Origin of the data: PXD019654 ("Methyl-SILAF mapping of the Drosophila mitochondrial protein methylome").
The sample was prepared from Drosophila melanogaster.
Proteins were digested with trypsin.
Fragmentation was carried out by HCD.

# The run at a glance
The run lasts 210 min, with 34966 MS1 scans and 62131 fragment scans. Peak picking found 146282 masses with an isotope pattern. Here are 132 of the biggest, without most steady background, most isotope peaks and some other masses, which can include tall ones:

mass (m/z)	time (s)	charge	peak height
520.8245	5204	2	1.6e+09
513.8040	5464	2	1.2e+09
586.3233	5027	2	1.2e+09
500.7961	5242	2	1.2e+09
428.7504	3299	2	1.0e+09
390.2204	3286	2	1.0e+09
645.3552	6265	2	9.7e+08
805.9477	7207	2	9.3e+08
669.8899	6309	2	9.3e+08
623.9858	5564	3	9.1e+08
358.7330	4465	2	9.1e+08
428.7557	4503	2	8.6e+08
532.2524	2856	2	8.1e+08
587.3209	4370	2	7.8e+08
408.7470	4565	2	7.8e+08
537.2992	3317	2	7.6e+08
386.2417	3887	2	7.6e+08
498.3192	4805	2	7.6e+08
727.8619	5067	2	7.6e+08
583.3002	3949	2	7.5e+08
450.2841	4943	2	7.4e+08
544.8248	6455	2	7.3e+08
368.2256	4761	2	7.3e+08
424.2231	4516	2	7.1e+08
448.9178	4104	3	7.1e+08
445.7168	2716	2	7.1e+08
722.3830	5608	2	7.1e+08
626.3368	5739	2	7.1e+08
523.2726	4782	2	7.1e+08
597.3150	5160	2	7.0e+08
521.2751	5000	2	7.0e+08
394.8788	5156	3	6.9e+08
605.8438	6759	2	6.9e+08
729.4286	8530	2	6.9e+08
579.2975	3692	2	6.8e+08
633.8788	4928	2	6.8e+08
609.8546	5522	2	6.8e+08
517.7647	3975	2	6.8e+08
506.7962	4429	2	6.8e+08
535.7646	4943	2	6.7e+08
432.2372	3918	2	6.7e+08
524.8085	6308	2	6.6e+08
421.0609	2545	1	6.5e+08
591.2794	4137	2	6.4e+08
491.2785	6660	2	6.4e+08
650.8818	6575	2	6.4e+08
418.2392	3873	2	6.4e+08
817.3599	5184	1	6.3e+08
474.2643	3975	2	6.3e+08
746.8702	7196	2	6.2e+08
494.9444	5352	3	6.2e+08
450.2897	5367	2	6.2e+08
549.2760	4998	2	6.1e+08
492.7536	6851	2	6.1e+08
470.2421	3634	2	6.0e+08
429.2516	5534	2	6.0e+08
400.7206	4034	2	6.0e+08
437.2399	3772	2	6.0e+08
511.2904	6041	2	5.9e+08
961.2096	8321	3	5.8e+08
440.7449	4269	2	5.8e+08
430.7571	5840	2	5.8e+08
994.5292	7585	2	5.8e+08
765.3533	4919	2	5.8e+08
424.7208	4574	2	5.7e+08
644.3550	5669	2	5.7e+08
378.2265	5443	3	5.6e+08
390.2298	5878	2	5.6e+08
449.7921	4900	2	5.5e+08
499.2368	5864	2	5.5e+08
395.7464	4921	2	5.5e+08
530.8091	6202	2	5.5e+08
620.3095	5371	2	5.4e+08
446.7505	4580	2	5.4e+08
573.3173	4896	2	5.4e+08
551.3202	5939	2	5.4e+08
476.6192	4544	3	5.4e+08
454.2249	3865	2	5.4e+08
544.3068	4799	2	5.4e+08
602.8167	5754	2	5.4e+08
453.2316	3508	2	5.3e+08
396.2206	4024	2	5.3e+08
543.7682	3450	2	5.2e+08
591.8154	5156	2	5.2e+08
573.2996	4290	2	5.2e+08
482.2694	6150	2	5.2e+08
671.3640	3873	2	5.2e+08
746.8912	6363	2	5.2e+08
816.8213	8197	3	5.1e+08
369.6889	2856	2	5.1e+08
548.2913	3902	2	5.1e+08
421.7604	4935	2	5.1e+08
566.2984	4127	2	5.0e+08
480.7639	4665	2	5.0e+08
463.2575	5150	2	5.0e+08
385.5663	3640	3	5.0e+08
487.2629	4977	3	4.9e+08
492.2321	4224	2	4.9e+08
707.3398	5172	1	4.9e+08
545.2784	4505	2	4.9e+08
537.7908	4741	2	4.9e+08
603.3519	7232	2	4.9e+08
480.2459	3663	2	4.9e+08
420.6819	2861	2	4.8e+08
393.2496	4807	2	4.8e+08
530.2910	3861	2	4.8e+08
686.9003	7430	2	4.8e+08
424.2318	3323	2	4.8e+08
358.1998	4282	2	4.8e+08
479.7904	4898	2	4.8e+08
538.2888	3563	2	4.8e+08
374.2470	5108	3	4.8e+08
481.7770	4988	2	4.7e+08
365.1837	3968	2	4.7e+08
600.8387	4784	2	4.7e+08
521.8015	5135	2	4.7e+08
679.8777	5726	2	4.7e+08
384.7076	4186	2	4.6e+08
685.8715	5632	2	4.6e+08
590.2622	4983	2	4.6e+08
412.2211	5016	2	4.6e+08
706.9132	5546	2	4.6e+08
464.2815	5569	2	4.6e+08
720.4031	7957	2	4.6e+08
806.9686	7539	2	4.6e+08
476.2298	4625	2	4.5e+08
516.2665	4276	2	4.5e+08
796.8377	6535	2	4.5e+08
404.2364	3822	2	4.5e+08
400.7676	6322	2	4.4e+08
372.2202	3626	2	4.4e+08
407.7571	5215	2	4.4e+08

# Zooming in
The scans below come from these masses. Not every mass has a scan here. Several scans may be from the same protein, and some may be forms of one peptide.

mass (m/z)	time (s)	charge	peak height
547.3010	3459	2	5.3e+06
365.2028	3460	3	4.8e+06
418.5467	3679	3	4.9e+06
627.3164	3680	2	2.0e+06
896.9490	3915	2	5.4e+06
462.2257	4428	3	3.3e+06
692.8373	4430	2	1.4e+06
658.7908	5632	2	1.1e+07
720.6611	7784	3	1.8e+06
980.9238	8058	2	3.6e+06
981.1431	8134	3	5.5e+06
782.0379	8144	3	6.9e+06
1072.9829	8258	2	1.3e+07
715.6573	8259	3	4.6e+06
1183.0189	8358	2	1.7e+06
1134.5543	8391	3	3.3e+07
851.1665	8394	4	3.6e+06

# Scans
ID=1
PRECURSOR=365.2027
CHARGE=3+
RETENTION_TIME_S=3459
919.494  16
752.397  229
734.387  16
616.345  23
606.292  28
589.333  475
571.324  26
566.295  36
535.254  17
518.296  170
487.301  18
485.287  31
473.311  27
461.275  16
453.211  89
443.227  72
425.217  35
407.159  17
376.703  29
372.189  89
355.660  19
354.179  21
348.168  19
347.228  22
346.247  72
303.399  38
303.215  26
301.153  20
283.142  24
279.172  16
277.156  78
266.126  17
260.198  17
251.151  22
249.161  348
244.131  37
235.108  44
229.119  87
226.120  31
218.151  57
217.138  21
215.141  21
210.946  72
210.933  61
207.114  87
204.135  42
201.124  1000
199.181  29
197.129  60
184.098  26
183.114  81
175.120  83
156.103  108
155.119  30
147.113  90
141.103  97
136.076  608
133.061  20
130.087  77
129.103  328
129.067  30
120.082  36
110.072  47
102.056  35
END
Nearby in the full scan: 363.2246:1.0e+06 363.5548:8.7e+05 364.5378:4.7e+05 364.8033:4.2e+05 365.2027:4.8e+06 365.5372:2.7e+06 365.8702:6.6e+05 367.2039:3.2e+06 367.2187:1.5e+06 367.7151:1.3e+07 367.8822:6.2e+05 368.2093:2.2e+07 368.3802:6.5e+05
Sequence: DIIYAGDKAK
Certainty: 0.99
Alternative assignments: none
Protein: Probable enoyl-CoA hydratase, mitochondrial (Echs1, Q7JR58)
Ion assignments:
201.124 → a2+
136.076 → imm(Y)
589.333 → y6+
249.161 → int. IY-CO
129.103 → y1-H2O+
752.397 → y7+
518.296 → y5+
147.113 → y1+
372.189 → int. AGDK
229.119 → b2+
207.114 → int. YA-CO
277.156 → int. IY
130.087 → y1-NH3+
346.247 → y3+
218.151 → y2+
235.108 → int. YA
244.131 → int. DK
129.067 → int. AG
376.703 → y7++
571.324 → y6-H2O+
301.153 → int. GDK
407.159 → int. YAGD
734.387 → y7-H2O+
461.275 → y4+

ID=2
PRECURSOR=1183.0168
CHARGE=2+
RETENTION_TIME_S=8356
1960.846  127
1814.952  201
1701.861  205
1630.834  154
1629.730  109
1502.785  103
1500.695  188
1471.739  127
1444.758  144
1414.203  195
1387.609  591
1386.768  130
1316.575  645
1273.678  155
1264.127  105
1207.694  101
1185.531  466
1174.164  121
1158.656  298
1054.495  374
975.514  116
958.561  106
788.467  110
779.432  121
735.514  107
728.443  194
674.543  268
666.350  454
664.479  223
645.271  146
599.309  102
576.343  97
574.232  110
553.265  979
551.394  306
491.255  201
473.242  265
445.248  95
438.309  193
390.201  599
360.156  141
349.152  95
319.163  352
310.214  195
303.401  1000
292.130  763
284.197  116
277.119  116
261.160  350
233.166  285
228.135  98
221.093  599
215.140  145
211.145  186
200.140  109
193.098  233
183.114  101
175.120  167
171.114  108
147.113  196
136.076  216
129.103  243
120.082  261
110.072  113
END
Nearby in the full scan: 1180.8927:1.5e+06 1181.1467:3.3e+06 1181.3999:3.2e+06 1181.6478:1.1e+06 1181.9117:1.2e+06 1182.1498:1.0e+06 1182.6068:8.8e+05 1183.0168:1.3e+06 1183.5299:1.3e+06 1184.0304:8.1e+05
Sequence: GYALGGGC(+57.02)ELAMMC(+57.02)DIIYAGDK
Certainty: 0.90
Alternative assignments: none
Protein: Probable enoyl-CoA hydratase, mitochondrial (Echs1, Q7JR58)
Ion assignments:
553.265 → y5+
292.130 → b3+
1316.575 → y11+
221.093 → b2+
390.201 → y4+
1387.609 → y12+
1185.531 → y10+
666.350 → y6+
1054.495 → y9+
319.163 → y3+
129.103 → y1-H2O+
193.098 → a2+
136.076 → imm(Y)
147.113 → y1+
1500.695 → y13+
1960.846 → y18+
779.432 → y7+
1629.730 → y14+
171.114 → int. LG
228.135 → int. LGG

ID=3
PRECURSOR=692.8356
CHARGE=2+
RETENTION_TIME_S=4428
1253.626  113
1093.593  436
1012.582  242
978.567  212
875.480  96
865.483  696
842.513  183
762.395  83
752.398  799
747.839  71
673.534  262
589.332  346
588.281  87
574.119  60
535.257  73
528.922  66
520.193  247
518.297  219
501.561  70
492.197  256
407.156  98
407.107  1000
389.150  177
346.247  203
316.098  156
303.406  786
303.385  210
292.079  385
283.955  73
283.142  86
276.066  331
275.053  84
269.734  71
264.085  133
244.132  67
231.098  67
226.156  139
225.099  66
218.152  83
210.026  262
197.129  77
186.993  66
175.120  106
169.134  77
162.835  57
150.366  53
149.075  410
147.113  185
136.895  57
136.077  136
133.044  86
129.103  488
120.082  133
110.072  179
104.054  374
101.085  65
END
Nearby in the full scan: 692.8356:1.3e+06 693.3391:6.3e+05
Relative to scan 1, this peptide measures about 291.07 Da heavier. Recurring here: that scan's y1+, y2+, y3+, y5+, y6+ and y7+. Moved by the same mass: scan 1's b2+ to 520.193 (b4+ here).
Sequence: MC(+57.02)DIIYAGDKAK
Certainty: 0.99
Alternative assignments: none
Protein: Probable enoyl-CoA hydratase, mitochondrial (Echs1, Q7JR58)
Ion assignments:
407.107 → b3+
752.398 → y7+
865.483 → y8+
129.103 → y1-H2O+
1093.593 → y10+
292.079 → b2+
104.054 → imm(M)
589.332 → y6+
276.066 → int. C(+57.02)D
492.197 → a4+
520.193 → b4+
518.297 → y5+
978.567 → y9+
346.247 → y3+
147.113 → y1+
389.150 → int. C(+57.02)DI
136.077 → imm(Y)
264.085 → a2+
1253.626 → y11+
407.156 → int. YAGD
133.044 → imm(C(cam))
218.152 → y2+
244.132 → int. DK

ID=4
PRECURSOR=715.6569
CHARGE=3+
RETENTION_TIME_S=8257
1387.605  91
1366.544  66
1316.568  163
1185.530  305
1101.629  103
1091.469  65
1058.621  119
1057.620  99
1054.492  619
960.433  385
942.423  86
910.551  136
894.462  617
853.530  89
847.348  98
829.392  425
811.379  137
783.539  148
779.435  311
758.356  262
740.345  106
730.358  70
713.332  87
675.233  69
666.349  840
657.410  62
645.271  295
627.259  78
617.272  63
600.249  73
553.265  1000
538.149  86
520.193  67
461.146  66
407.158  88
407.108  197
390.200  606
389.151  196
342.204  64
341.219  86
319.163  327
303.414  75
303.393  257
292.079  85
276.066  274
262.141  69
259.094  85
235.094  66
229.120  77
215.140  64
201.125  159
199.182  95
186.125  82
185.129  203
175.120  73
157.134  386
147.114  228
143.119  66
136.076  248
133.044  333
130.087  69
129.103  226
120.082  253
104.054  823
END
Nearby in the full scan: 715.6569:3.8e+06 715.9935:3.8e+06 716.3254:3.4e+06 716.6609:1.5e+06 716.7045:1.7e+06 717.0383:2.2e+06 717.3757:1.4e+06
Against scan 2, this peptide measures about 220.07 Da lighter. Shared peaks include that scan's y4+, y5+, y6+, y7+, y9+, y10+, y11+ and y12+.
Sequence: ALGGGC(+57.02)ELAMMC(+57.02)DIIYAGDK
Certainty: 0.99
Alternative assignments: none
Protein: Probable enoyl-CoA hydratase, mitochondrial (Echs1, Q7JR58)
Ion assignments:
553.265 → y5+
666.349 → y6+
104.054 → imm(M)
1054.492 → y9+
894.462 → y8+
390.200 → y4+
829.392 → b9+
157.134 → a2+
960.433 → b10+
133.044 → imm(C(cam))
319.163 → y3+
779.435 → y7+
1185.530 → y10+
645.271 → b7+
276.066 → int. C(+57.02)D
758.356 → b8+
136.076 → imm(Y)
147.114 → y1+
129.103 → y1-H2O+
185.129 → b2+
407.108 → int. MC(+57.02)D
389.151 → int. C(+57.02)DI
1316.568 → y11+
201.125 → int. DI-CO
811.379 → b9-H2O+
740.345 → b8-H2O+
1387.605 → y12+
407.158 → int. YAGD
942.423 → b10-H2O+
538.149 → int. MMC(+57.02)D
292.079 → int. MC(+57.02)
627.259 → b7-H2O+
229.120 → int. DI
730.358 → a8+
262.141 → y2+
130.087 → y1-NH3+
520.193 → int. MC(+57.02)DI
1366.544 → b13+
1091.469 → b11+
342.204 → int. DII
617.272 → a7+

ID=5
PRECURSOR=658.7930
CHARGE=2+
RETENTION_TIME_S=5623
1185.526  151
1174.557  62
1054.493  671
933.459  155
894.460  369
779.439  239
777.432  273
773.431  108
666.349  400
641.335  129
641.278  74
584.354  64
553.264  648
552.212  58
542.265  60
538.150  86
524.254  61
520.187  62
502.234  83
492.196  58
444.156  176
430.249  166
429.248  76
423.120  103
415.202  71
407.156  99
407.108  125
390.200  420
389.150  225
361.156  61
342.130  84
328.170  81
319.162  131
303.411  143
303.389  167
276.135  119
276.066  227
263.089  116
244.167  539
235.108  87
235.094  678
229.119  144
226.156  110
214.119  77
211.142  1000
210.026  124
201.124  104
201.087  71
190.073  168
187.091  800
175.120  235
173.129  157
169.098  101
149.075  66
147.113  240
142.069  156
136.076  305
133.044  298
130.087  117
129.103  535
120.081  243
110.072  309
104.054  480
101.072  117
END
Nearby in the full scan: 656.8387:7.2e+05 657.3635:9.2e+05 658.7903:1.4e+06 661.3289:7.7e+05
Compared with scan 4, the neutral mass is about 828.38 Da lighter. The peaks in common include that scan's y3+, y4+, y5+, y6+, y7+, y8+, y9+ and y10+. Shifted by that mass: that scan's b11+ to 263.089 (b2+ here).
Sequence: MMC(+57.02)DIIYAGDK
Certainty: 0.99
Alternative assignments: none
Protein: Probable enoyl-CoA hydratase, mitochondrial (Echs1, Q7JR58)
Ion assignments:
235.094 → a2+
1054.493 → y9+
553.264 → y5+
129.103 → y1-H2O+
104.054 → imm(M)
390.200 → y4+
666.349 → y6+
894.460 → y8+
136.076 → imm(Y)
133.044 → imm(C(cam))
147.113 → y1+
779.439 → y7+
389.150 → int. C(+57.02)DI
1185.526 → y10+
319.162 → y3+
407.108 → int. MC(+57.02)D
130.087 → y1-NH3+
263.089 → b2+
423.120 → b3+
407.156 → int. YAGD
538.150 → b4+
502.234 → int. C(+57.02)DII

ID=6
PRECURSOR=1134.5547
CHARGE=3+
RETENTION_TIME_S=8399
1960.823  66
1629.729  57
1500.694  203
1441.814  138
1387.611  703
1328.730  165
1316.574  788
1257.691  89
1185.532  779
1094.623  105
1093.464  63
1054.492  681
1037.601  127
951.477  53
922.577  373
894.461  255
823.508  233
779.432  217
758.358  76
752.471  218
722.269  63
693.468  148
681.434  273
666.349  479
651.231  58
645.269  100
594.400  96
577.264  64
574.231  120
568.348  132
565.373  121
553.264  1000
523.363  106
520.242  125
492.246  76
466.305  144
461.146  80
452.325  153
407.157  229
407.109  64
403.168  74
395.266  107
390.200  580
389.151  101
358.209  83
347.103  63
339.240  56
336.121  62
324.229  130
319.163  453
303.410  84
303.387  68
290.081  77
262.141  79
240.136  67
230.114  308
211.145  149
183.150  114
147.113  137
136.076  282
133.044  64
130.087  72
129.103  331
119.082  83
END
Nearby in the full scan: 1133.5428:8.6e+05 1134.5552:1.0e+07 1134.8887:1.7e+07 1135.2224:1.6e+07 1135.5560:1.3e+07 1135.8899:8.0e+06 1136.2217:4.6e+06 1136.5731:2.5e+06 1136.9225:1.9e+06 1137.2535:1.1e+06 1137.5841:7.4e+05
Against scan 2, the neutral mass is about 1036.62 Da heavier. Recurring here: that scan's y7+, y9+, y10+, y11+, y12+, y13+, y14+ and y18+. Moved by the same mass: scan 2's b2+ to 1257.691 (b12+ here), b3+ to 1328.730 (b13+ here).
Sequence: TQKPIIAAVN(+0.98)GYALGGGC(+57.02)ELAMMC(+57.02)DIIYAGDK
Certainty: 0.99
Alternative assignments: none
Protein: Probable enoyl-CoA hydratase, mitochondrial (Echs1, Q7JR58)
Ion assignments:
553.264 → y5+
1316.574 → y11+
1185.532 → y10+
1387.611 → y12+
1054.492 → y9+
390.200 → y4+
666.349 → y6+
319.163 → y3+
922.577 → b9+
129.103 → y1-H2O+
230.114 → b2+
136.076 → imm(Y)
681.434 → b6+
894.461 → y8+
823.508 → b8+
407.157 → int. N(+0.98)GYA
752.471 → b7+
779.432 → y7+
1500.694 → y13+
1328.730 → b13+
452.325 → int. KPII
211.145 → int. PI
466.305 → int. PIIAA
1441.814 → b14+
147.113 → y1+
568.348 → b5+
324.229 → int. PII
1037.601 → b10+
565.373 → int. PIIAAV
183.150 → int. PI-CO
395.266 → int. PIIA
1094.623 → b11+
389.151 → int. C(+57.02)DI
1257.691 → b12+
358.209 → b3+
262.141 → y2+
290.081 → int. C(+57.02)E
403.168 → int. C(+57.02)EL
130.087 → y1-NH3+
1960.823 → y18+
407.109 → int. MC(+57.02)D
133.044 → imm(C(cam))
347.103 → int. GC(+57.02)E
336.121 → int. N(+0.98)GY
1629.729 → y14+
339.240 → int. KPI
951.477 → b19++

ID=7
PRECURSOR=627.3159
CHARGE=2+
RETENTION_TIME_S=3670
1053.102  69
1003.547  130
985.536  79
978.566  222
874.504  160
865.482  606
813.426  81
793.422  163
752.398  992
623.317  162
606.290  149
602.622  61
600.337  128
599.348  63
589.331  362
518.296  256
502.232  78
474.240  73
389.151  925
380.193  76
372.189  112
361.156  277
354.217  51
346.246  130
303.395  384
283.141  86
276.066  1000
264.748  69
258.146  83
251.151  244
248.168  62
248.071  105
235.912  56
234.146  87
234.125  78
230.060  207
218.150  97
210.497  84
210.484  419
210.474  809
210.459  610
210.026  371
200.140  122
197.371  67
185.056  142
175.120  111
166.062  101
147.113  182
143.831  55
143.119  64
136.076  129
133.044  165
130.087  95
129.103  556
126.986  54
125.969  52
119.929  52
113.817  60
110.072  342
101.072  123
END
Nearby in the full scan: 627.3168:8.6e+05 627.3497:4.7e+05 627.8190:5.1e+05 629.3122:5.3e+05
Relative to scan 3, the neutral mass is about 131.04 Da lighter. Shared peaks include scan 3's y1+, y2+, y3+, y5+, y6+, y7+, y8+ and y9+. Shifted by that mass: scan 3's b3+ to 276.066 (b2+ here), b4+ to 389.151 (b3+ here).
Sequence: C(+57.02)DIIYAGDKAK
Certainty: 0.99
Alternative assignments: none
Protein: Probable enoyl-CoA hydratase, mitochondrial (Echs1, Q7JR58)
Ion assignments:
276.066 → b2+
752.398 → y7+
389.151 → b3+
865.482 → y8+
129.103 → y1-H2O+
589.331 → y6+
361.156 → a3+
518.296 → y5+
978.566 → y9+
147.113 → y1+
133.044 → a1+
346.246 → y3+
136.076 → imm(Y)
200.140 → y2-H2O+
372.189 → int. AGDK
248.071 → a2+
218.150 → y2+
130.087 → y1-NH3+
502.232 → b4+
474.240 → a4+

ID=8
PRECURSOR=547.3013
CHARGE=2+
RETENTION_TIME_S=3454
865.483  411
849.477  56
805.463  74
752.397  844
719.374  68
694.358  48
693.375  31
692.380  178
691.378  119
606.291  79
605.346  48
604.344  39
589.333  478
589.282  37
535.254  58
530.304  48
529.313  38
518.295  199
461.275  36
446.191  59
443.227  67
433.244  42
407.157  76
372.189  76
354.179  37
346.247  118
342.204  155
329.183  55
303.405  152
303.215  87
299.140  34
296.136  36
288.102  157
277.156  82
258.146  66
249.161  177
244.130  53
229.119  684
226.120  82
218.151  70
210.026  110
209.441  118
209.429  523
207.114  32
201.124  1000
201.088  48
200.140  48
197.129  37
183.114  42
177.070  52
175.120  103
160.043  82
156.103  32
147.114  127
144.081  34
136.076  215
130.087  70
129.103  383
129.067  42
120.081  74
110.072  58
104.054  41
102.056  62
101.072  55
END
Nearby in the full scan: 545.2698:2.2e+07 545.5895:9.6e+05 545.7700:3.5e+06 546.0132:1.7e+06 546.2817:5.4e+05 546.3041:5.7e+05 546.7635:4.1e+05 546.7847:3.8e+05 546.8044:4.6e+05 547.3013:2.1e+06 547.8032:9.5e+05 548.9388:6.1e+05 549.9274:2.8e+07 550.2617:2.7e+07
The same neutral mass as scan 1, at another charge and at about the same time. The peaks in common include scan 1's b2+, y1+, y2+, y3+, y4+, y5+, y6+ and y7+.
Sequence: DIIYAGDKAK
Certainty: 0.99
Alternative assignments: none
Protein: Probable enoyl-CoA hydratase, mitochondrial (Echs1, Q7JR58)
Ion assignments:
201.124 → a2+
752.397 → y7+
229.119 → b2+
589.333 → y6+
865.483 → y8+
129.103 → y1-H2O+
136.076 → imm(Y)
518.295 → y5+
249.161 → int. IY-CO
342.204 → b3+
147.114 → y1+
346.247 → y3+
277.156 → int. IY
407.157 → int. YAGD
372.189 → int. AGDK
130.087 → y1-NH3+
218.151 → y2+
101.072 → int. AG-CO
244.130 → int. DK
200.140 → y2-H2O+
433.244 → y8++
129.067 → int. AG
461.275 → y4+

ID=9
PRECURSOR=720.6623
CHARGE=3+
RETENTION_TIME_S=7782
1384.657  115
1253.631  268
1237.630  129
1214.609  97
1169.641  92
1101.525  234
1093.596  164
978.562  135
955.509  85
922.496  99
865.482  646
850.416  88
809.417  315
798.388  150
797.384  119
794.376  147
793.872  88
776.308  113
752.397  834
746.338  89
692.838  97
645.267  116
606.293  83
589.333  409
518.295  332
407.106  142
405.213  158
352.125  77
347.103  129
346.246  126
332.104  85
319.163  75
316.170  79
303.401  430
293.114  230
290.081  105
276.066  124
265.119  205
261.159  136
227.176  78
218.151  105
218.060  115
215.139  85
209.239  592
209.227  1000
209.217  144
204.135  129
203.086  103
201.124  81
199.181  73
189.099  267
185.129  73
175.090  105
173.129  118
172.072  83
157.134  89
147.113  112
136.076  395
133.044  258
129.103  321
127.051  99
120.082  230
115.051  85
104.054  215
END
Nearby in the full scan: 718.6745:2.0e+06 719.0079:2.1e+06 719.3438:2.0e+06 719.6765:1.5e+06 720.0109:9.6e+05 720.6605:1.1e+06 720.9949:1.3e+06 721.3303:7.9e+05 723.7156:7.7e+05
Relative to scan 3, the neutral mass is about 775.31 Da heavier. Recurring here: scan 3's y3+, y5+, y6+, y7+, y8+, y9+, y10+ and y11+.
Sequence: GGGC(+57.02)ELAMMC(+57.02)DIIYAGDKAK
Certainty: 0.99
Alternative assignments: none
Protein: Probable enoyl-CoA hydratase, mitochondrial (Echs1, Q7JR58)
Ion assignments:
752.397 → y7+
865.482 → y8+
589.333 → y6+
136.076 → imm(Y)
518.295 → y5+
129.103 → y1-H2O+
1253.631 → y11+
133.044 → imm(C(cam))
104.054 → imm(M)
1093.596 → y10+
405.213 → int. IYAG
794.376 → y14++ iso1
407.106 → int. MC(+57.02)D
978.562 → y9+
347.103 → int. GC(+57.02)E
346.246 → y3+
645.267 → b7+
1384.657 → y12+
776.308 → b8+
147.113 → y1+
218.151 → y2+
692.838 → y12++
850.416 → y15++
793.872 → y14++
115.051 → b2+
332.104 → b4+
172.072 → b3+
201.124 → y2-NH3+
316.170 → int. LAM

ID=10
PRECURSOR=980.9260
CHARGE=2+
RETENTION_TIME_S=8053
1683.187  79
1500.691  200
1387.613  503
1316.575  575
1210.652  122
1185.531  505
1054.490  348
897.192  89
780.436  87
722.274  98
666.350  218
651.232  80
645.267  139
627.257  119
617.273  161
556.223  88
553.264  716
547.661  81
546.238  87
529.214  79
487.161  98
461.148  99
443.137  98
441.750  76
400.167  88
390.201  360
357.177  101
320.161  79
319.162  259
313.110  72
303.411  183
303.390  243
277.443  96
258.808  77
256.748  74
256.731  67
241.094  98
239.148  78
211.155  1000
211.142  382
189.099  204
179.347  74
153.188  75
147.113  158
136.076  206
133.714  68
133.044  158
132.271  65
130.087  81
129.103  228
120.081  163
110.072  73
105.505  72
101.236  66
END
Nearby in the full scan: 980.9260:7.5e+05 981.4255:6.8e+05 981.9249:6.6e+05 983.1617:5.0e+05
Compared with scan 4, the neutral mass is about 184.11 Da lighter. Shared peaks include scan 4's y3+, y4+, y5+, y6+, y9+, y10+, y11+ and y12+. Moved by the same mass: scan 4's b9+ to 645.267 (b7+ here).
Sequence: GGGC(+57.02)ELAMMC(+57.02)DIIYAGDK
Certainty: 0.99
Alternative assignments: none
Protein: Probable enoyl-CoA hydratase, mitochondrial (Echs1, Q7JR58)
Ion assignments:
553.264 → y5+
1316.575 → y11+
1185.531 → y10+
1387.613 → y12+
390.201 → y4+
1054.490 → y9+
319.162 → y3+
129.103 → y1-H2O+
666.350 → y6+
136.076 → imm(Y)
1500.691 → y13+
617.273 → a7+
147.113 → y1+
133.044 → imm(C(cam))
645.267 → b7+
627.257 → b7-H2O+
461.148 → b5+
443.137 → b5-H2O+
556.223 → b6-H2O+
130.087 → y1-NH3+

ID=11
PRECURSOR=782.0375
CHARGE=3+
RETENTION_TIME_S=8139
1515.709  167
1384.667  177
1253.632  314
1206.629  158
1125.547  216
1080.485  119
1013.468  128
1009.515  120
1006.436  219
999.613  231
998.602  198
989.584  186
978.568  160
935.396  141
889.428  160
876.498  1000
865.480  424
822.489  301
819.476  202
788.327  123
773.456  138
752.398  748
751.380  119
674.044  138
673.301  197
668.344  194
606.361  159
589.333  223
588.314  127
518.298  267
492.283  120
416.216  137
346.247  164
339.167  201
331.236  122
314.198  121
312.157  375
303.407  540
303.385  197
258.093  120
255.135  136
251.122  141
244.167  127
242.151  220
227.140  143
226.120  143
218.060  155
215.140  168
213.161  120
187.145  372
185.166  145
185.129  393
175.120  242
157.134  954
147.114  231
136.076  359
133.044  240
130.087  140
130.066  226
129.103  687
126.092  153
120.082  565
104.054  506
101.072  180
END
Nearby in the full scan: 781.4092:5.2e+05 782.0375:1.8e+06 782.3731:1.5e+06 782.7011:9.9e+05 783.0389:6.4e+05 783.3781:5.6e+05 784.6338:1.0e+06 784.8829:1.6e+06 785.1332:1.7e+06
Against scan 9, this peptide measures about 184.13 Da heavier. Recurring here: that scan's y3+, y5+, y6+, y7+, y8+, y9+, y11+ and y12+.
Sequence: ALGGGC(+57.02)ELAMMC(+57.02)DIIYAGDKAK
Certainty: 0.99
Alternative assignments: none
Protein: Probable enoyl-CoA hydratase, mitochondrial (Echs1, Q7JR58)
Ion assignments:
157.134 → a2+
752.398 → y7+
129.103 → y1-H2O+
104.054 → imm(M)
865.480 → y8+
185.129 → b2+
136.076 → imm(Y)
1253.632 → y11+
518.298 → y5+
133.044 → imm(C(cam))
147.114 → y1+
589.333 → y6+
242.151 → b3+
1384.667 → y12+
1515.709 → y13+
346.247 → y3+
978.568 → y9+
130.087 → y1-NH3+
1080.485 → y20++

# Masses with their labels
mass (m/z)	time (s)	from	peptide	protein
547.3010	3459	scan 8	DIIYAGDKAK	Echs1
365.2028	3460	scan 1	DIIYAGDKAK	Echs1
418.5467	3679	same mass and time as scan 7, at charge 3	C(+57.02)DIIYAGDKAK	Echs1
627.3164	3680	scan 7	C(+57.02)DIIYAGDKAK	Echs1
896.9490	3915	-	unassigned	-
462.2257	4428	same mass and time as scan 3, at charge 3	MC(+57.02)DIIYAGDKAK	Echs1
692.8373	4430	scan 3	MC(+57.02)DIIYAGDKAK	Echs1
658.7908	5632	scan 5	MMC(+57.02)DIIYAGDK	Echs1
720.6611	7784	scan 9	GGGC(+57.02)ELAMMC(+57.02)DIIYAGDKAK	Echs1
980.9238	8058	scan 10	GGGC(+57.02)ELAMMC(+57.02)DIIYAGDK	Echs1
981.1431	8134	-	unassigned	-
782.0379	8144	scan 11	ALGGGC(+57.02)ELAMMC(+57.02)DIIYAGDKAK	Echs1
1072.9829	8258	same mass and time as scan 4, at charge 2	ALGGGC(+57.02)ELAMMC(+57.02)DIIYAGDK	Echs1
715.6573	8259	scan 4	ALGGGC(+57.02)ELAMMC(+57.02)DIIYAGDK	Echs1
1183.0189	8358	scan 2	GYALGGGC(+57.02)ELAMMC(+57.02)DIIYAGDK	Echs1
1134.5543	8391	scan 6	TQKPIIAAVN(+0.98)GYALGGGC(+57.02)ELAMMC(+57.02)DIIYAGDK	Echs1
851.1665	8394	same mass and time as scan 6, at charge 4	TQKPIIAAVN(+0.98)GYALGGGC(+57.02)ELAMMC(+57.02)DIIYAGDK	Echs1

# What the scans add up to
- Scans 1, 2, 3, 4, 5, 6, 7, 8, 9, 10 and 11: 10 peptides of Probable enoyl-CoA hydratase, mitochondrial (Echs1, Q7JR58). These scans cover residues 131-164 of its 295 residues.